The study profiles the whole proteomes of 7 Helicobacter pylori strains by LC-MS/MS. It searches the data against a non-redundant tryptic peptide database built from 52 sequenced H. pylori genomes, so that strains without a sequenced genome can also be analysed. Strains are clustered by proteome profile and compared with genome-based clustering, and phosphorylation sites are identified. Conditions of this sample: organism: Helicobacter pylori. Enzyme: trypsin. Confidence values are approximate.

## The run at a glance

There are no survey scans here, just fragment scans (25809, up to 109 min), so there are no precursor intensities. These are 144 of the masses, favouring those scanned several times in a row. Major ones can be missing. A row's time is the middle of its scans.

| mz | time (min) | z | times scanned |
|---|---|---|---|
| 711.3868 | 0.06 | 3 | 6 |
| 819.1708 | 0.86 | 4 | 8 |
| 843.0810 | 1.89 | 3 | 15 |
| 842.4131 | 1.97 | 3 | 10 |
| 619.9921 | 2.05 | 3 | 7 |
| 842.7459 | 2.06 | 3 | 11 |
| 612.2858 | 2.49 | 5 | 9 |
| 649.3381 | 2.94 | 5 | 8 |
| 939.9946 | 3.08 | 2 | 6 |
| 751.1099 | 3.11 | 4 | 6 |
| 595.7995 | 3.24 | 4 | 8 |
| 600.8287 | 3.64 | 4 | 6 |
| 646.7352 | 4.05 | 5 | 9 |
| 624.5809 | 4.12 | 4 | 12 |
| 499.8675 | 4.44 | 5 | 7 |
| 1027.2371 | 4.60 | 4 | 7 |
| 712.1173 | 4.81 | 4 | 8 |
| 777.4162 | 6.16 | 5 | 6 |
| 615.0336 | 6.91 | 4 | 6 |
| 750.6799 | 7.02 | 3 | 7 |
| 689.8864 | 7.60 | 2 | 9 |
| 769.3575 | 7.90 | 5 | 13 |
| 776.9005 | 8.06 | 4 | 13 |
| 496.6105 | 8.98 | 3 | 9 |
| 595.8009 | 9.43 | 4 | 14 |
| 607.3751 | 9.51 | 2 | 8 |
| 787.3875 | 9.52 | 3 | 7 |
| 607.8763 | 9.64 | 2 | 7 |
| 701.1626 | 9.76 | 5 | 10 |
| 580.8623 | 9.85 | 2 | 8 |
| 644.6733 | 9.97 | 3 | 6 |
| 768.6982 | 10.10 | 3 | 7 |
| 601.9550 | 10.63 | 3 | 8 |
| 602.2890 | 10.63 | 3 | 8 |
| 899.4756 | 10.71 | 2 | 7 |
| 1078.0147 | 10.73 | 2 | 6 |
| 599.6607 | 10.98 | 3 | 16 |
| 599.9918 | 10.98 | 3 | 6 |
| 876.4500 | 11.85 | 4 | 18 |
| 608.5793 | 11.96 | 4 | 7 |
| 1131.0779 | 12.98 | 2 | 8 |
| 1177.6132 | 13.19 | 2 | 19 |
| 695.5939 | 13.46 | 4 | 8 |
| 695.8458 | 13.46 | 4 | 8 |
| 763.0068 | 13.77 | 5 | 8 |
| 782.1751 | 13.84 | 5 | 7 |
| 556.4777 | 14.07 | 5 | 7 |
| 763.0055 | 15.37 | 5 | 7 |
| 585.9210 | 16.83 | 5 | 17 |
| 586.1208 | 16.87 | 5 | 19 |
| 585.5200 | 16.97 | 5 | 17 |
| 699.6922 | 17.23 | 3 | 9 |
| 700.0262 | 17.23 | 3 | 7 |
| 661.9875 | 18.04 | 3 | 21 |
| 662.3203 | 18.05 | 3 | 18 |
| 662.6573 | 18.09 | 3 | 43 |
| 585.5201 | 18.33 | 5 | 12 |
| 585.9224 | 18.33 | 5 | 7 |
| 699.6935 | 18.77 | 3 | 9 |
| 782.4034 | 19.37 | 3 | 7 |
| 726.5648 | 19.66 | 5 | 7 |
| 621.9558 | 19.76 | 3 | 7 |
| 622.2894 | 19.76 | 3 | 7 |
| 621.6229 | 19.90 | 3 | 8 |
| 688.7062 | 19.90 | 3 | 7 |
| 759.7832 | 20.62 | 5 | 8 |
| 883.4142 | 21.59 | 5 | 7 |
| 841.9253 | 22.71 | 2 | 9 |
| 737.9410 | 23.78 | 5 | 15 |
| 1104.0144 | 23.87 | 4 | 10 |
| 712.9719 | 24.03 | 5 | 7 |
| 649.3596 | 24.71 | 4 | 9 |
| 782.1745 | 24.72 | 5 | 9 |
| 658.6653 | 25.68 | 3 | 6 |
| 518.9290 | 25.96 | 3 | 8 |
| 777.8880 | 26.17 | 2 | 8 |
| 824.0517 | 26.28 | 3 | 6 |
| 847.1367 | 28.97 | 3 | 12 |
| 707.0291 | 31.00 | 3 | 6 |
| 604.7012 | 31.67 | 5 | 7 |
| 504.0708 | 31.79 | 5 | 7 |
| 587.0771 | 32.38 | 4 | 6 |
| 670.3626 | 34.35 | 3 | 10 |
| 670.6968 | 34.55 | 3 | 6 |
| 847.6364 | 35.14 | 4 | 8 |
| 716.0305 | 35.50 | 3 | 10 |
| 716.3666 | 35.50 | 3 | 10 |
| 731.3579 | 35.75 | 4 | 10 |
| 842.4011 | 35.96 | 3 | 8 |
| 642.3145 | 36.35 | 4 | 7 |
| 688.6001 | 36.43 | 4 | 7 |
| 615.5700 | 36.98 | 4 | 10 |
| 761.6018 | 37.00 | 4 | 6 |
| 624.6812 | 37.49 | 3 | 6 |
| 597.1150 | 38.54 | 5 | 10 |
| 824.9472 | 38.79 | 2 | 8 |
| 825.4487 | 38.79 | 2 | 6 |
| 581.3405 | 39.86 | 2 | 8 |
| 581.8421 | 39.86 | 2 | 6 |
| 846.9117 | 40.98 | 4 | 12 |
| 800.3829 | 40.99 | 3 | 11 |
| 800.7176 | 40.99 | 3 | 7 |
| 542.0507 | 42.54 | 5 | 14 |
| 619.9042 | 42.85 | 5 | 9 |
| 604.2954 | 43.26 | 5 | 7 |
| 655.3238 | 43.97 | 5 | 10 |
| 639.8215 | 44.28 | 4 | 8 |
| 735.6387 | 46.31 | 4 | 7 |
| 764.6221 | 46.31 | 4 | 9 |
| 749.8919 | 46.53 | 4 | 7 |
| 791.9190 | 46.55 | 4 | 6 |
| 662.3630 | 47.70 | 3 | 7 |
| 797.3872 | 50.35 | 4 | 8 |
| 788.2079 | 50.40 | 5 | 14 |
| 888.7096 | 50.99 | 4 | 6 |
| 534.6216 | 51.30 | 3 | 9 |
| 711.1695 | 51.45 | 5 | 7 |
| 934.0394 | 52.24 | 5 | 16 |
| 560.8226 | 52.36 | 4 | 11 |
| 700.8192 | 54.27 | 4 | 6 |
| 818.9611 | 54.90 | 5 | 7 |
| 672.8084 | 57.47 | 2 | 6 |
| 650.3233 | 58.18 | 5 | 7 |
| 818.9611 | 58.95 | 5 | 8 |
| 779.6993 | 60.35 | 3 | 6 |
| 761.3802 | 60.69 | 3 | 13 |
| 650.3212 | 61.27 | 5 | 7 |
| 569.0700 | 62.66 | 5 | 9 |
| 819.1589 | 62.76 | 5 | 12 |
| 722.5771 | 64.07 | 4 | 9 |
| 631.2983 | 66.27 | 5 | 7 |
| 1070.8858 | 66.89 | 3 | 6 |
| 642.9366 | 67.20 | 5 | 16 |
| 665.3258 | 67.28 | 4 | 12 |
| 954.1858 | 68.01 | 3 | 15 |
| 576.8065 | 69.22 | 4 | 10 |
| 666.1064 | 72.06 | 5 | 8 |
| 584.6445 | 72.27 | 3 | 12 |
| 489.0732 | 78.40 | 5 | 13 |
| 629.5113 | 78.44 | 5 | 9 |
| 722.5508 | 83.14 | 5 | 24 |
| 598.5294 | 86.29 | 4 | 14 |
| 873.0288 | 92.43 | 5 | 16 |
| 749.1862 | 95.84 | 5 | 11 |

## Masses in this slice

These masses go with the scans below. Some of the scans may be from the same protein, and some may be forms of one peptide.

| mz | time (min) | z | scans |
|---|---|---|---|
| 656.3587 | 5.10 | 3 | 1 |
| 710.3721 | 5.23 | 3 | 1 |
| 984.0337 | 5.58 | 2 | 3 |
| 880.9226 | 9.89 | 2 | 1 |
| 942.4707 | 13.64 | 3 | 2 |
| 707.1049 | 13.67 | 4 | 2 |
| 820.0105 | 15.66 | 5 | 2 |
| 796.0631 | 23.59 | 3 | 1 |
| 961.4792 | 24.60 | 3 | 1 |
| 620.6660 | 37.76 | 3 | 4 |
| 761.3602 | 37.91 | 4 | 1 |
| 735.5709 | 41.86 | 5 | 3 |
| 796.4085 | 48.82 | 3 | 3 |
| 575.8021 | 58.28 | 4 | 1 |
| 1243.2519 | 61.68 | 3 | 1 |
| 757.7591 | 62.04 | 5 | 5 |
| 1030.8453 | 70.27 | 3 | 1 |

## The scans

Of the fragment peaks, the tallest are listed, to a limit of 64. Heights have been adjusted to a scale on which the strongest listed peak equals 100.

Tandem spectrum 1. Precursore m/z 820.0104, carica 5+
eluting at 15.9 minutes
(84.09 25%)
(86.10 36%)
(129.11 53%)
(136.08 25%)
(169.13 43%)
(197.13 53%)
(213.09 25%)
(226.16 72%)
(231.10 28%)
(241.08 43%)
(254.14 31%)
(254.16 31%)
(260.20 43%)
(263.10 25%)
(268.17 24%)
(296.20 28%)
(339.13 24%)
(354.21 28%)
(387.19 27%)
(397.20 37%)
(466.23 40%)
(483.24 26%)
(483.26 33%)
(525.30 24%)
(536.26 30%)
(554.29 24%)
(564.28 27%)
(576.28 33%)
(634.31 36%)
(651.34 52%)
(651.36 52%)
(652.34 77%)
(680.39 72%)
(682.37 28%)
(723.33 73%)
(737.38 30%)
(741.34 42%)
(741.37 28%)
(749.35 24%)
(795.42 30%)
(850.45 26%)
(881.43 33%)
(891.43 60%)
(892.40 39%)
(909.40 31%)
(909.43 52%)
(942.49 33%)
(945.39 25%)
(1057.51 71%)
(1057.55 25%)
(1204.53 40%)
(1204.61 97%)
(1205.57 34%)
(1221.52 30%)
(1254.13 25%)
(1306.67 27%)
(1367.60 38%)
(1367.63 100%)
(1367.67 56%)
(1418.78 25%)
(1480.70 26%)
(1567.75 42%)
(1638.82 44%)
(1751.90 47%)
Top hit: EEPKQEPAPVVEEKPAVESGTIIASIYFDFDKYEIK, 90%
Annotation:
y10: 1367.63
b11: 1204.61
b6-H2O: 723.33
y5: 680.39
y8: 1057.51
b8-H2O: 891.43
b8: 909.43
y14: 1751.90
y13: 1638.82
b2-H2O: 241.08
y2: 260.20
b6: 741.34
y12: 1567.75
b4-H2O: 466.23
b8-NH3: 892.40
a8: 881.43
y7: 942.49
y6: 795.42
a2: 231.10
internal EEK: 387.19
imm. Y: 136.08
internal APV: 268.17

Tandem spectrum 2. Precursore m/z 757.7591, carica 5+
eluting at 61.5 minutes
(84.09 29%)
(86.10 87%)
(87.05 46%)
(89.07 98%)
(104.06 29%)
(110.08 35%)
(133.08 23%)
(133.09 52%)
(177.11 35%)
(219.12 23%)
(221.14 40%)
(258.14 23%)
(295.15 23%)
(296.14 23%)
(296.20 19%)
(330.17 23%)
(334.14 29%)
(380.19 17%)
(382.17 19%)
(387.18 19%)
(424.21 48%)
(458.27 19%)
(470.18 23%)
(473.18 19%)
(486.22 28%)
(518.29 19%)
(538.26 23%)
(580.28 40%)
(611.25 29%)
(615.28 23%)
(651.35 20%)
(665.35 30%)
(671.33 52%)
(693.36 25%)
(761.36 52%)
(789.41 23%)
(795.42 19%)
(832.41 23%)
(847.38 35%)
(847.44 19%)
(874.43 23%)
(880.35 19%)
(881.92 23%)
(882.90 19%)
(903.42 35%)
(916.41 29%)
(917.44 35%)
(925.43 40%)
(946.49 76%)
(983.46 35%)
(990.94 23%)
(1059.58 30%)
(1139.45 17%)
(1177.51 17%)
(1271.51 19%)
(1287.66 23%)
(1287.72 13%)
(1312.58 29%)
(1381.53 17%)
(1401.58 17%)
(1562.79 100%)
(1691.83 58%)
Top hit: GVSAHQITTGEAC(+57.02)HLEASMIEGAFDLLK(+57.02)DEGALEK, 35%
Annotation:
y14: 1562.79
y8: 946.49
y15: 1691.83
y7: 761.36
b6: 580.28
b18^2+: 925.43
y9: 1059.58
b18-H2O^2+: 916.41
b13: 1312.58
b7: 693.36
y2-H2O: 258.14
b17^2+: 881.92
b19^2+: 990.94
y11: 1287.66

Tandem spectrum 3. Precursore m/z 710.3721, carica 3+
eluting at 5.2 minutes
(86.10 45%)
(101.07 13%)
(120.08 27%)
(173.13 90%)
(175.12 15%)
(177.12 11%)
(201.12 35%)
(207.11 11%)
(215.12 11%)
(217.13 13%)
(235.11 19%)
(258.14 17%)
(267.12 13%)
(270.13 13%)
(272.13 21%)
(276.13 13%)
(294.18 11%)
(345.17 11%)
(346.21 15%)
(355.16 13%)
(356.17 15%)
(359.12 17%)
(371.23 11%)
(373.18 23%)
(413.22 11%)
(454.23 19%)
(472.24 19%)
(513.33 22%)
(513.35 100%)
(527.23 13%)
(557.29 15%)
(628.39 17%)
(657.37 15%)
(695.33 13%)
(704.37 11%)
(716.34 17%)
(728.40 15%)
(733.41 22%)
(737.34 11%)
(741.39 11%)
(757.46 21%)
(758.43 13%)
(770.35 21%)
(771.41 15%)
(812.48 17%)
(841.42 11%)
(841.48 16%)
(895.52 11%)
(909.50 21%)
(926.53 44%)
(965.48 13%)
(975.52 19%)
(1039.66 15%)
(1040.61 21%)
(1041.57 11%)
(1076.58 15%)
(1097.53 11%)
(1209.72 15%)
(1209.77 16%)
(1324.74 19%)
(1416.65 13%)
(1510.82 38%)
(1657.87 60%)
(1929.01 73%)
Top hit: TVGDVFGEN(+0.98)GLLNALDPIKR, 90%
Annotation:
y4: 513.35
a2: 173.13
y18: 1929.01
y15: 1657.87
y8: 926.53
y14: 1510.82
b2: 201.12
imm. F: 120.08
b4: 373.18
internal VGD: 272.13
b5: 472.24
y12: 1324.74
b5-H2O: 454.23
y5: 628.39
b3: 258.14
y11: 1209.72
y1: 175.12
b4-H2O: 355.16
y6^2+: 371.23
precursor-H2O^3+: 704.37

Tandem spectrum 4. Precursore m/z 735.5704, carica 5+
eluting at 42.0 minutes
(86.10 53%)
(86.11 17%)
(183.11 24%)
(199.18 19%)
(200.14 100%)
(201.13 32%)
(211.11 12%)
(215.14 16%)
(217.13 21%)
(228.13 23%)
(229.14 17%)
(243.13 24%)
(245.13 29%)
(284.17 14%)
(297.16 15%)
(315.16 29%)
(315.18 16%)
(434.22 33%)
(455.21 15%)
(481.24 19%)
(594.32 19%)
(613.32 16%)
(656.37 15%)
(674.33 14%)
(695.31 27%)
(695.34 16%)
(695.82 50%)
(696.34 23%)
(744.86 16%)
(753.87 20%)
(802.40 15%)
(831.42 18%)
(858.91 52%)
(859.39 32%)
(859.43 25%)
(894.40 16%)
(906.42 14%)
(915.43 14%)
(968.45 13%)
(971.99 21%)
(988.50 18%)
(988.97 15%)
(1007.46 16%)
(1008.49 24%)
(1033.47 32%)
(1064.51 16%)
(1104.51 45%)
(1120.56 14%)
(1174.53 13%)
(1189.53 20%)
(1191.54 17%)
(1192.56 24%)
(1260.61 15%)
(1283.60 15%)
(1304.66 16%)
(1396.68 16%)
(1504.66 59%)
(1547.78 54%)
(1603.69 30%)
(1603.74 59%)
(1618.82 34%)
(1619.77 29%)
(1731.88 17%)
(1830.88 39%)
Top hit: ELAQGITSNHPEVELIILLVDERPEEVTDMQR, 90%
Annotation:
y13: 1603.74
y12: 1504.66
y14^2+: 858.91
y9: 1104.51
b15: 1618.82
y3: 434.22
b2: 243.13
y16^2+: 971.99
b6-H2O: 594.32
b5-H2O: 481.24
b16: 1731.88
b14-NH3^2+: 744.86
a2: 215.14
y11^2+: 695.34
y8: 1007.46
y10: 1260.61
internal PEVE: 455.21

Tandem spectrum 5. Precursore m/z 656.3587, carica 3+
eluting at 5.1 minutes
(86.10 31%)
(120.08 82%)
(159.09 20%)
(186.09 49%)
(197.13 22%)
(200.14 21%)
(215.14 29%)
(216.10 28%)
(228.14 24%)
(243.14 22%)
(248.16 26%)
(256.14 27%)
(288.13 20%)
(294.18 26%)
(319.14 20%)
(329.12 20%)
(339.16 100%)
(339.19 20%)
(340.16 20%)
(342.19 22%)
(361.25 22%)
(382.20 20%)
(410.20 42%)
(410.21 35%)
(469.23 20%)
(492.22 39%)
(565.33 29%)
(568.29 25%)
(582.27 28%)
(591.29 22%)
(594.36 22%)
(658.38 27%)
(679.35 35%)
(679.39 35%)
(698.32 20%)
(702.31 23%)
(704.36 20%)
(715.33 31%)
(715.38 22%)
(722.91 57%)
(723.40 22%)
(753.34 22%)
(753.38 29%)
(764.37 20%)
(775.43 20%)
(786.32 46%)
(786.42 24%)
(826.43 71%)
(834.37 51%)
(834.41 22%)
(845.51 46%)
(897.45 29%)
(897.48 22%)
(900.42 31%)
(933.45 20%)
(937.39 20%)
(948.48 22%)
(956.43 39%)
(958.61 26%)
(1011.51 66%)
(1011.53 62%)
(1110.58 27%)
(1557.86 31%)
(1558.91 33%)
Top hit: (-17.03)-QLNALEELDINKPLVFK, 99%
Annotation:
b3: 339.16
imm. F: 120.08
y12^2+: 722.91
y7: 845.51
b4: 410.20
imm. L/I: 86.10
y11^2+: 658.38
y2: 294.18
y8: 958.61
y3^2+: 197.13

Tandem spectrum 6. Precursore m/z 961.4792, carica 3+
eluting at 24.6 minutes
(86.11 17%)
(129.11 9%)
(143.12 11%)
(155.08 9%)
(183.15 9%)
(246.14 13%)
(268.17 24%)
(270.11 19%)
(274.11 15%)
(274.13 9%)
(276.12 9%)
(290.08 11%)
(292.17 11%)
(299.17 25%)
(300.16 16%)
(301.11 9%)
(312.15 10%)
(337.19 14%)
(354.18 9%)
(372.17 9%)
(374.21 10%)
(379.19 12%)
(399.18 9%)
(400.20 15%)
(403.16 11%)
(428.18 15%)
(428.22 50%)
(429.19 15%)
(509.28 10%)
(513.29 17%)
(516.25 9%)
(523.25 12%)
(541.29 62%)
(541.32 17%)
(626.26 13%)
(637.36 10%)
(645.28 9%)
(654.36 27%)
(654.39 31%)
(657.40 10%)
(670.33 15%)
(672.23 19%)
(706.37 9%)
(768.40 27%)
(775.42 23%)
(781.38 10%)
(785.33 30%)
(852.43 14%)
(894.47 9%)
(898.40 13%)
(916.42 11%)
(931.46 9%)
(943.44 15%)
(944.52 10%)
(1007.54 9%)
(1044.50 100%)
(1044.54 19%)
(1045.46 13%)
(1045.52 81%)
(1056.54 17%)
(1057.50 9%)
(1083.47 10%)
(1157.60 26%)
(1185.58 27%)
Top hit: (+57.02)-LQEIIC(+57.02)EIEPGLC(+57.02)LIPGDSGEEILK, 40%
Annotation:
b4: 541.29
b3: 428.22
b5: 654.39
b9: 1185.58
y11: 1157.60
b2: 299.17
internal PGL: 268.17
y7: 775.42
internal PGD: 270.11
y10: 1044.54
b8: 1056.54
a1: 143.12
b5-NH3: 637.36
internal EIIC(+57.02): 516.25

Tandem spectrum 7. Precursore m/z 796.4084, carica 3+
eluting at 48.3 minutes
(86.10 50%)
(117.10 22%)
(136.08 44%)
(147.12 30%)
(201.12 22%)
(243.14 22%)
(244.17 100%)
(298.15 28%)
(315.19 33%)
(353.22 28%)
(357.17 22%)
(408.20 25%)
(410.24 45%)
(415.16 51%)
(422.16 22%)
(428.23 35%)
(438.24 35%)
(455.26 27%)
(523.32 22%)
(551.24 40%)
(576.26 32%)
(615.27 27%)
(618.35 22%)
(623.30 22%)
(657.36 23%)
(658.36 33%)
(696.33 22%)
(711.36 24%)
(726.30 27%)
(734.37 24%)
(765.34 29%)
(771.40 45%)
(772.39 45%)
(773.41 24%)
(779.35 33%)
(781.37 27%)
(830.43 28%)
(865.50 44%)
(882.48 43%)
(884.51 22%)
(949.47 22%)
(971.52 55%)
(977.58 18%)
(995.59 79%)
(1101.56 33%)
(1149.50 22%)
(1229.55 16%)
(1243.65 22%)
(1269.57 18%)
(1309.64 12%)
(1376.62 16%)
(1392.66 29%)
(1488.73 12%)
Top hit: GLGNILSNIIYEESLNDNAIPK, 90%
Annotation:
y2: 244.17
b10: 995.59
y9: 971.52
y7: 771.40
b5-NH3: 438.24
y1: 147.12
y12: 1392.66
b5: 455.26
y6: 657.36
b10-H2O: 977.58
y13-NH3: 1488.73

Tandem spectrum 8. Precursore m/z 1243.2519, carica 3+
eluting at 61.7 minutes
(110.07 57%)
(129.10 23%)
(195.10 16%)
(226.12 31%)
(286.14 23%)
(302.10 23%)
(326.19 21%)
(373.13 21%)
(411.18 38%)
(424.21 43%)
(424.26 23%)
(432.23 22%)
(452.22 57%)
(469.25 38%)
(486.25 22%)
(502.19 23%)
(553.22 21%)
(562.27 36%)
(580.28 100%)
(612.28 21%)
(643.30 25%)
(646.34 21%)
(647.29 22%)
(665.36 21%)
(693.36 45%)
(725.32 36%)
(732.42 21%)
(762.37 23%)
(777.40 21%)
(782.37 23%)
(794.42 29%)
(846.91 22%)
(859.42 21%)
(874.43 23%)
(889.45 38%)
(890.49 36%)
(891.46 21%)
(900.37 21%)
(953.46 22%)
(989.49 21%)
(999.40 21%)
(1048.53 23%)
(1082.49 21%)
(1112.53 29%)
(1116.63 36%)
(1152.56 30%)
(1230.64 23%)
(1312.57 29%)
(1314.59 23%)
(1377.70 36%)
Top hit: GVSAHQITTGEAC(+57.02)HLEASMIEGAFDLLKDEGALEK, 90%
Annotation:
b6: 580.28
b5: 452.22
b7: 693.36
internal C(+57.02)HL: 411.18
y8: 889.45
b6-H2O: 562.27
b14^2+: 725.32
y12: 1377.70
b3-H2O: 226.12
b12: 1152.56
b8: 794.42
b13: 1312.57
a2: 129.10
internal DEG: 302.10
y11: 1230.64
internal LKDE: 486.25
internal DEGA: 373.13
y6: 646.34
a7: 665.36
b8-NH3: 777.40

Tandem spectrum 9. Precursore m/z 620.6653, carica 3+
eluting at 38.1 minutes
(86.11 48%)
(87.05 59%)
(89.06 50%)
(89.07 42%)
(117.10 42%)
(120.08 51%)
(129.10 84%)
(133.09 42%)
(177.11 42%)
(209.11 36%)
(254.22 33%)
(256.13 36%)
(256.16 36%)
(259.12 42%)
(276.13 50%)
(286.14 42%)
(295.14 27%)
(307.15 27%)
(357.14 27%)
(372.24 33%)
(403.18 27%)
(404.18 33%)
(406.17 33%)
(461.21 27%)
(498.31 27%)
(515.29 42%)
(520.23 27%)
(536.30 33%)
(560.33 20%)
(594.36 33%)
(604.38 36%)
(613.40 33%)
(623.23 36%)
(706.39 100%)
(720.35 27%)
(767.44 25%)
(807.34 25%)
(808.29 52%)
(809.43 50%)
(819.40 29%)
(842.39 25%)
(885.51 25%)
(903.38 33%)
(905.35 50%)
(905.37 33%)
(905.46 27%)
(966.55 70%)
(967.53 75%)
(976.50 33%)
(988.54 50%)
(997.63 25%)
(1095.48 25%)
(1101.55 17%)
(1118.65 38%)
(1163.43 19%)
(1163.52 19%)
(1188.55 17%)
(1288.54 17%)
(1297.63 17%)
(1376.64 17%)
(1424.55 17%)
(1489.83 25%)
Top hit: unidentified

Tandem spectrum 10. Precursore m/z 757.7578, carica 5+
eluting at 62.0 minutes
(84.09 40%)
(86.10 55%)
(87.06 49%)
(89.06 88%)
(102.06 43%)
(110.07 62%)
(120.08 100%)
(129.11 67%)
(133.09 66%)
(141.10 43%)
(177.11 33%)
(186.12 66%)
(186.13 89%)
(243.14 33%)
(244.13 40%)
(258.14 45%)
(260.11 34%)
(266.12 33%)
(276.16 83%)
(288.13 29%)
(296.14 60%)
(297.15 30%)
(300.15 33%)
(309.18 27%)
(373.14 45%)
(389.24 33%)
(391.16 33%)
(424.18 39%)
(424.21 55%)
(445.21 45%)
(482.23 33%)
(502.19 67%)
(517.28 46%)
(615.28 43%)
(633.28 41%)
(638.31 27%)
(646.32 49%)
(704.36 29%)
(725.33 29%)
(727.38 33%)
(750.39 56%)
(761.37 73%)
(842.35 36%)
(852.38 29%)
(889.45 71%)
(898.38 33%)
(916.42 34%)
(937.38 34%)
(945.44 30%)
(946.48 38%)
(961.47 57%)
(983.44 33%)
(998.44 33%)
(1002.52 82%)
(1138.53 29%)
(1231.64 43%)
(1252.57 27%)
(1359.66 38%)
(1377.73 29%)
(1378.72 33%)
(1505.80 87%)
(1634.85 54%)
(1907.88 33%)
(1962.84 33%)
Top hit: GVSAH(+57.02)QITTGEAC(+57.02)HLEASMIEGAFDLLKDEGALEK, 30%
Annotation:
imm. F: 120.08
y14: 1505.80
y2: 276.16
y7: 761.37
y8: 889.45
y3-H2O^2+: 186.12
imm. H: 110.07
b7: 750.39
y15: 1634.85
internal DEGA: 373.14
b3: 244.13
y3: 389.24
internal GAFD: 391.16
y8^3+: 297.15
b18-NH3^2+: 945.44
b24^3+: 852.38
y12: 1377.73
b11: 1138.53

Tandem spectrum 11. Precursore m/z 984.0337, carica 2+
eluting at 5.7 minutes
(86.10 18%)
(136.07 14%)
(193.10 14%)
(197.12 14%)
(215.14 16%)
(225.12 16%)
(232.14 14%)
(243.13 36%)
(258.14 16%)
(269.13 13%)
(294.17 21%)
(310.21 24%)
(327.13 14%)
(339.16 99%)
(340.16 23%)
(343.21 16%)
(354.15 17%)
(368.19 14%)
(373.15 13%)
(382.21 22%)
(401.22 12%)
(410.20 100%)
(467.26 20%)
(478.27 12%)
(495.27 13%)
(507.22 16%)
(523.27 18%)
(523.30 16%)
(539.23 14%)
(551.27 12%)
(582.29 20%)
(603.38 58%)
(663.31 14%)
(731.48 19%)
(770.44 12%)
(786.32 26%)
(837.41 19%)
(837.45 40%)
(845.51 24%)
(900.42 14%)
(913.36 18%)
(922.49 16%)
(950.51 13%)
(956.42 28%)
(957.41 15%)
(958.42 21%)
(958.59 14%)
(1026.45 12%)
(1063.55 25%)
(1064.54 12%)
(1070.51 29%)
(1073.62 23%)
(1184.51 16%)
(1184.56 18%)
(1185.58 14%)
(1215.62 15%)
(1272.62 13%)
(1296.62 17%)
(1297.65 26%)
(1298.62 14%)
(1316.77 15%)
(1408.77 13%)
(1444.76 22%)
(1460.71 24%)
Same neutral mass as scan 5, at another charge. Recurring here: scan 5's b3, b4, y2, y7 and y8.
Top hit: (-17.03)-QLNALEELDINKPLVFK, 99%
Annotation:
b4: 410.20
b3: 339.16
y5: 603.38
b15^2+: 837.45
internal PLV: 310.21
y7: 845.51
y9: 1073.62
b13-NH3: 1444.76
a4: 382.21
y2: 294.17
y6: 731.48
b2: 225.12
b5: 523.30
y8: 958.59
y13-H2O^2+: 770.44

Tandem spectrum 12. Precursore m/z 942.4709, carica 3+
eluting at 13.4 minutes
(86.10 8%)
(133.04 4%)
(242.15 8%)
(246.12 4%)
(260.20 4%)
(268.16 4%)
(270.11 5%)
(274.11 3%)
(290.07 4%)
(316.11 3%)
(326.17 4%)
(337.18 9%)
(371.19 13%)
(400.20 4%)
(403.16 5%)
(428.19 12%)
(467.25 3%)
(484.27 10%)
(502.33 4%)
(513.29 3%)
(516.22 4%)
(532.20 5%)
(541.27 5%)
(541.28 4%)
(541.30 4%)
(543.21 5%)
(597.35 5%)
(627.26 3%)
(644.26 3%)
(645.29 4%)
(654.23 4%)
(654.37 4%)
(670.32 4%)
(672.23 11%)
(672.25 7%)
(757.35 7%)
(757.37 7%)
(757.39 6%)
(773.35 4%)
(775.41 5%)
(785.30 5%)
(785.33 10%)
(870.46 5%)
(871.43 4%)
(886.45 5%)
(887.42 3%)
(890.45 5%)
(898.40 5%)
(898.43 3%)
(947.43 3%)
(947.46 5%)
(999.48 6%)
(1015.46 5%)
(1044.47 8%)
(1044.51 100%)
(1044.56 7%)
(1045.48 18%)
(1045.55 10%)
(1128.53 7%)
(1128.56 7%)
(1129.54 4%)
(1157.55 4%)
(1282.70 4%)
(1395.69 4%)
Top hit: LQEIIC(+57.02)EIEPGLC(+57.02)LIPGDSGEEILK, 99%
Annotation:
y10: 1044.51
b3: 371.19
internal PGLC(+57.02): 428.19
b4: 484.27
b2: 242.15
imm. L/I: 86.10
b9: 1128.56
b6: 757.39
y9: 947.46
internal PGD: 270.11
y7: 775.41
internal IC(+57.02)E: 403.16
b5: 597.35
b7: 886.45
internal PGDSGE: 543.21
internal C(+57.02)EIE: 532.20
y8: 890.45
b12: 1395.69
y2: 260.20
internal PGL: 268.16
y4: 502.33
b4-NH3: 467.25
internal GEE: 316.11

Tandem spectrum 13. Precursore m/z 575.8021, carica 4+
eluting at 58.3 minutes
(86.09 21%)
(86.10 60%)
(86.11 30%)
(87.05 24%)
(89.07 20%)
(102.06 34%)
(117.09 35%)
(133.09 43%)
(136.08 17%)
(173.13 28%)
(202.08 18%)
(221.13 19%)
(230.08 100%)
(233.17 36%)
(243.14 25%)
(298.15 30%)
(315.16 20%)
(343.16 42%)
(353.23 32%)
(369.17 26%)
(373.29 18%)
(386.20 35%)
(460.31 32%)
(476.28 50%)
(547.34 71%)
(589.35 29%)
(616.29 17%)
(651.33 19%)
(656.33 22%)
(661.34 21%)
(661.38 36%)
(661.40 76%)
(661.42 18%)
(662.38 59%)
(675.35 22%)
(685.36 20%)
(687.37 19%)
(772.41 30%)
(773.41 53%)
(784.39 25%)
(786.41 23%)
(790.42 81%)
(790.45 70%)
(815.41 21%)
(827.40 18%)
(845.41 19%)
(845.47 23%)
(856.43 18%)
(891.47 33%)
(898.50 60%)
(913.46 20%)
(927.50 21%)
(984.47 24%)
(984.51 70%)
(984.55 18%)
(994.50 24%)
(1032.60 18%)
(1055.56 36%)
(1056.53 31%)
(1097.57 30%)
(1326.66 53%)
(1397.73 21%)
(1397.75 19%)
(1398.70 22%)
Top hit: N(+0.98)NIASLELHYLGAIENSSLLK, 60% / NN(+0.98)IASLELHYLGAIENSSLLK, 30%
Too few site-determining ions to place the modification firmly.
Annotation under the best match:
b2: 230.08
y7: 790.42
y6: 661.40
y5: 547.34
b12: 1326.66
y7-NH3: 773.41
b3: 343.16
internal NIAS: 386.20
y16-H2O^2+: 891.47
y4: 460.31
y7-H2O: 772.41
imm. L/I: 86.09
b13: 1397.73
a3: 315.16
b8: 856.43
a2: 202.08

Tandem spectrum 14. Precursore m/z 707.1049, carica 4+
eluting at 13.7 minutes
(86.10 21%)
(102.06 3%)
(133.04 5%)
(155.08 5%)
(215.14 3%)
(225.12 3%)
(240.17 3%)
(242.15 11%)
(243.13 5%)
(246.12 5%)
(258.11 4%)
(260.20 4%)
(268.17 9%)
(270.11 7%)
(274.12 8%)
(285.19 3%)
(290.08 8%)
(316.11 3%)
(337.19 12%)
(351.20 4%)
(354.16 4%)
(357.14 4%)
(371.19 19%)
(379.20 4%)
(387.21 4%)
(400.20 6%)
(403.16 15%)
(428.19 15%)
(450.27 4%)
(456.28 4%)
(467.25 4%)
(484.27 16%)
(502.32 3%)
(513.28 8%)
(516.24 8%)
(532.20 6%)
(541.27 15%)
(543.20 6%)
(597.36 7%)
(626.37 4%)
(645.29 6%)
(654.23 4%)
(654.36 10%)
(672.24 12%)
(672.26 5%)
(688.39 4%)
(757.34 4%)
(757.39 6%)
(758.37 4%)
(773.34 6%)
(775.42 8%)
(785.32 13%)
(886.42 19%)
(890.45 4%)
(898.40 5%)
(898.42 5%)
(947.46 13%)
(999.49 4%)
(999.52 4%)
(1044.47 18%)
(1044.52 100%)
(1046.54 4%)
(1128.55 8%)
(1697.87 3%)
The same neutral mass as scan 12, at another charge and at about the same time. Shared peaks include that scan's b6, b9, y2, y4, y7, y8, y9 and y10.
Top hit: LQEIIC(+57.02)EIEPGLC(+57.02)LIPGDSGEEILK, 99%
Annotation:
y10: 1044.52
b3: 371.19
b7: 886.42
b4: 484.27
internal PGLC(+57.02): 428.19
internal PGLC(+57.02)L: 541.27
y9: 947.46
b2: 242.15
internal PGLC(+57.02)LI: 654.36
internal PGL: 268.17
y7: 775.42
b9: 1128.55
internal C(+57.02)E: 290.08
internal IC(+57.02): 274.12
b5: 597.36
internal PGD: 270.11
internal PGDSGE: 543.20
b6: 757.39
internal C(+57.02)EIE: 532.20
internal EI: 243.13
internal IC(+57.02)-CO: 246.12
b3-NH3: 354.16
internal PGDS: 357.14
internal QE: 258.11
y2: 260.20
internal IIC(+57.02): 387.21
a4: 456.28
b4-NH3: 467.25
y8: 890.45
y6: 688.39
b8: 999.52
b2-NH3: 225.12
y4: 502.32
y16: 1697.87
internal EI-CO: 215.14
internal GEE: 316.11

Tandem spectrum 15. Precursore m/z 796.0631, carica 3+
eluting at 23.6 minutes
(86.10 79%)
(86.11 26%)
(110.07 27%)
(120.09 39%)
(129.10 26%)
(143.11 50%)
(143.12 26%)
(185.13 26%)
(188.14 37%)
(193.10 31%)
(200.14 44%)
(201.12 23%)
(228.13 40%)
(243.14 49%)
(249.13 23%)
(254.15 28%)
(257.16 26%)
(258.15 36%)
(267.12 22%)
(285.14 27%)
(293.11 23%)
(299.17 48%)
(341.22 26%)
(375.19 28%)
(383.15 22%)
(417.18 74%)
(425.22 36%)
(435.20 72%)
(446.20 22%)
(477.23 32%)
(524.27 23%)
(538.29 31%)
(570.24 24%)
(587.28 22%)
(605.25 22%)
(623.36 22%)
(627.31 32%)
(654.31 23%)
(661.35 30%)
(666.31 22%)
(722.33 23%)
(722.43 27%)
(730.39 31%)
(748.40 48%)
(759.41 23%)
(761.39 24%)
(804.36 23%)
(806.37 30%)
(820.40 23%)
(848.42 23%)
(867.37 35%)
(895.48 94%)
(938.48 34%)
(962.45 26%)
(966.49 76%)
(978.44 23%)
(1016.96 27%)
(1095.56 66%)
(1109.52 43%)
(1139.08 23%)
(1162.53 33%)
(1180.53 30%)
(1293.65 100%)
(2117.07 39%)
Top hit: AIYESVSDLEALEAFSLLC(+57.02)QK, 90%
Annotation:
y7: 895.48
y8: 966.49
y3: 435.20
y9: 1095.56
y6: 748.40
y2-NH3: 258.15
b4: 477.23
y6-H2O: 730.39
b2: 185.13
y2-H2O: 257.16

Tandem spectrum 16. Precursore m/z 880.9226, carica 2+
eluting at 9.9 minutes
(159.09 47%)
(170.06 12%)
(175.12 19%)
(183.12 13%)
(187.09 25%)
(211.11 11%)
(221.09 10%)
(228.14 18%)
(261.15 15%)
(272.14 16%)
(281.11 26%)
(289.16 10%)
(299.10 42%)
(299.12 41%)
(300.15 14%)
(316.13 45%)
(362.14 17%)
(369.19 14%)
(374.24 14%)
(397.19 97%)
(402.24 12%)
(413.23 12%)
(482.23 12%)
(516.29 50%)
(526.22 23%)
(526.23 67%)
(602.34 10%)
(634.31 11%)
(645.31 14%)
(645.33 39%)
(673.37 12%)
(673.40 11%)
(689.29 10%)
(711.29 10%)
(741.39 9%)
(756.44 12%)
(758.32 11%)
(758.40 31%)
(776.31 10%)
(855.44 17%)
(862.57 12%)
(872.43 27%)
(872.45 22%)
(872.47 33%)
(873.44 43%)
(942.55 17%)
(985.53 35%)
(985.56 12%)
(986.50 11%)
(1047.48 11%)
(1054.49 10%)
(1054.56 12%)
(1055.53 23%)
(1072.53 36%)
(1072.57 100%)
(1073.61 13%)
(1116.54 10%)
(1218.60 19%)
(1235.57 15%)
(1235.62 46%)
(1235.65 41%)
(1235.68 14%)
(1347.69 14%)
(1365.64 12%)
Top hit: (-17.03)-QVWEYSLNLENLNR, 99%
Annotation:
y9: 1072.57
b3: 397.19
b4: 526.23
y4: 516.29
imm. W: 159.09
internal WE: 316.13
y10: 1235.65
y5: 645.33
y8: 985.53
y6: 758.40
precursor-NH3^2+: 872.43
y9-NH3: 1055.53
y7: 872.45
y1: 175.12
y10-NH3: 1218.60
y7-NH3: 855.44
y2-NH3: 272.14
a3: 369.19
y9-H2O: 1054.56
b6-H2O: 758.32
b2: 211.11
b9: 1116.54
y2: 289.16
b5: 689.29
y6-NH3: 741.39

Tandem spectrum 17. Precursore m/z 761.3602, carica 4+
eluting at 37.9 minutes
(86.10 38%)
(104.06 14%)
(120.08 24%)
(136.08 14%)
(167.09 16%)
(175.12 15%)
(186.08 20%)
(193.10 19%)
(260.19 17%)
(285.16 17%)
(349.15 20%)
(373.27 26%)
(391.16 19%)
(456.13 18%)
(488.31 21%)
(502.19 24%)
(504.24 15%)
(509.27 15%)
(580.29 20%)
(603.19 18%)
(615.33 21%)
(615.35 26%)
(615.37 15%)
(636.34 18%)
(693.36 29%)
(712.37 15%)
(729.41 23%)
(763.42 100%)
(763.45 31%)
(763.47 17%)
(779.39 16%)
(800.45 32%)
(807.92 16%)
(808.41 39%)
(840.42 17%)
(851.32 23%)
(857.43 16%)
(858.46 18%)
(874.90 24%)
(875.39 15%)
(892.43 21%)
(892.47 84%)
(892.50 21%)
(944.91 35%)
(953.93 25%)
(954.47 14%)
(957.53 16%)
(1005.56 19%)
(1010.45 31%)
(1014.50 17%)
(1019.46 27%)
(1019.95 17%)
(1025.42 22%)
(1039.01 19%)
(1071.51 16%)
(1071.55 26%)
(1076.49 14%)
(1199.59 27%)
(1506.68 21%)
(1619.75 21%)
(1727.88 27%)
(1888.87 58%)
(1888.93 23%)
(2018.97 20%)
Top hit: GVSAHQITTGEAC(+57.02)H(+57.02)LEASMIEGAFDLLK, 25% / GVSAHQITTGE(+57.02)AC(+57.02)HLEASMIEGAFDLLK, 10% / GVSAHQITTGEAC(+57.02)HLE(+57.02)ASMIEGAFDLLK, 5%
Too few site-determining ions to place the modification firmly.
Annotation under the best match:
y7: 763.42
y8: 892.47
b18-H2O: 1888.87
b19-H2O^2+: 1010.45
b7: 693.36
b19^2+: 1019.46
y3: 373.27
b18^2+: 953.93
imm. F: 120.08
b16^2+: 874.90
y4: 488.31
b14: 1506.68
b15: 1619.75
b6: 580.29
internal GAFD: 391.16
y9: 1005.56
y2: 260.19
y15-NH3^2+: 857.43
y13^2+: 712.37

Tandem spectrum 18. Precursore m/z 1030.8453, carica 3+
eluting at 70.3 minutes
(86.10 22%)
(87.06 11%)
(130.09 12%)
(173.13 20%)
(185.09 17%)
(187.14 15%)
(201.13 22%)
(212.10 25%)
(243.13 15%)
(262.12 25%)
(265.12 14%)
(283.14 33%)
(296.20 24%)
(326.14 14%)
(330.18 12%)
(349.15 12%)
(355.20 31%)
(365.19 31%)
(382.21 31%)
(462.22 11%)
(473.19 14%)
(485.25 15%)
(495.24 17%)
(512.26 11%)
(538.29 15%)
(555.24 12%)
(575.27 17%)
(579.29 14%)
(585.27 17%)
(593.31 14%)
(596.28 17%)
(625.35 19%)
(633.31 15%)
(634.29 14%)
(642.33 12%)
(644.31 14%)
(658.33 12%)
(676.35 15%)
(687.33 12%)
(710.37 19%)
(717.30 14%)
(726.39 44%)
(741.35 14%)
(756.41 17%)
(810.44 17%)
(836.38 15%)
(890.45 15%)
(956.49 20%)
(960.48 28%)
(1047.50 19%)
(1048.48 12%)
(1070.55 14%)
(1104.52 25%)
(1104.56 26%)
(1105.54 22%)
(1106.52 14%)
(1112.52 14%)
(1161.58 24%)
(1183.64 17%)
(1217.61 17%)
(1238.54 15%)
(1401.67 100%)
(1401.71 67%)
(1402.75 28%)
Top hit: VTINPNAVFNIQNYTPSIGSAYTLFSMK, 99%
Annotation:
y13: 1401.71
y6: 726.39
internal PNA: 283.14
y3: 365.19
internal PNAV: 382.21
y8: 960.48
y10: 1104.52
b3-H2O: 296.20
b2: 201.13
a2: 173.13
b7: 710.37
y9: 1047.50
y5: 625.35
y11: 1217.61
b11: 1183.64
y16^2+: 890.45
internal NPN: 326.14
b10: 1070.55
y12-NH3^2+: 644.31
y4: 512.26

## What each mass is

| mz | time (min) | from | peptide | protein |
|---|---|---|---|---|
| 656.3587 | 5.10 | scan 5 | (-17.03)-QLNALEELDINKPLVFK | dnaE |
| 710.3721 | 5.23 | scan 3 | TVGDVFGEN(+0.98)GLLNALDPIKR | Vacuolating cytotoxin domain-containing protein (A0AAE7P9E8) |
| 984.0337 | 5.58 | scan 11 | (-17.03)-QLNALEELDINKPLVFK | dnaE |
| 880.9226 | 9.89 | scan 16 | (-17.03)-QVWEYSLNLENLNR | dnaE |
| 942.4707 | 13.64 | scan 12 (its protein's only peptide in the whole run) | LQEIIC(+57.02)EIEPGLC(+57.02)LIPGDSGEEILK | ylxH (rests on one peptide) |
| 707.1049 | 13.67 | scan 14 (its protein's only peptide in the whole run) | LQEIIC(+57.02)EIEPGLC(+57.02)LIPGDSGEEILK | ylxH (rests on one peptide) |
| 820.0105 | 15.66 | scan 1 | EEPKQEPAPVVEEKPAVESGTIIASIYFDFDKYEIK | Outer membrane protein Omp18 (A0A2T6R3Y4) |
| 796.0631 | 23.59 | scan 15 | AIYESVSDLEALEAFSLLC(+57.02)QK | a variant or close relative of trpB |
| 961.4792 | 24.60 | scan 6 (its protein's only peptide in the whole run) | (+57.02)-LQEIIC(+57.02)EIEPGLC(+57.02)LIPGDSGEEILK (only a guess) | ylxH, if the peptide is right (rests on one peptide) |
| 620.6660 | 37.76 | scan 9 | unknown | - |
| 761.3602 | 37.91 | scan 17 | GVSAHQITTGEAC(+57.02)H(+57.02)LEASMIEGAFDLLK (only a guess) | hypB, if the peptide is right |
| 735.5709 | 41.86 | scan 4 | ELAQGITSNHPEVELIILLVDERPEEVTDMQR | rho |
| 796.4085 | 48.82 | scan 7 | GLGNILSNIIYEESLNDNAIPK | Vacuolating cytotoxin domain-containing protein (A0AAE7P9E8) |
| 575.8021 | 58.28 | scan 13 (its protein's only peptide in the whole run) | N(+0.98)NIASLELHYLGAIENSSLLK (site uncertain) | ylxH (rests on one peptide) |
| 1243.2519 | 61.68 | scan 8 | GVSAHQITTGEAC(+57.02)HLEASMIEGAFDLLKDEGALEK | hypB |
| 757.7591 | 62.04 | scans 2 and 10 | GVSAHQITTGEAC(+57.02)HLEASMIEGAFDLLK(+57.02)DEGALEK (only a guess) | hypB, if the peptide is right |
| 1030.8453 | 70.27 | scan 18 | VTINPNAVFNIQNYTPSIGSAYTLFSMK | a variant or close relative of Vacuolating cytotoxin domain-containing protein (A0AAE7P9E8) |

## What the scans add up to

- Scans 3, 7 and 18: 3 peptides of Vacuolating cytotoxin domain-containing protein (HG562_03850, A0AAE7P9E8) or of its close relatives.
- Scans 5, 11 and 16: 2 peptides of DNA polymerase III subunit alpha (dnaE, Q9ZJF9). These scans cover residues 527-540 and 1071-1087 of its 1211 residues.
- Scans 12, 13 and 14: 2 peptides of Flagellum site-determining protein YlxH (ylxH, O25678). These scans cover residues 93-117 and 217-237 of its 294 residues. Scan 6 may belong here too.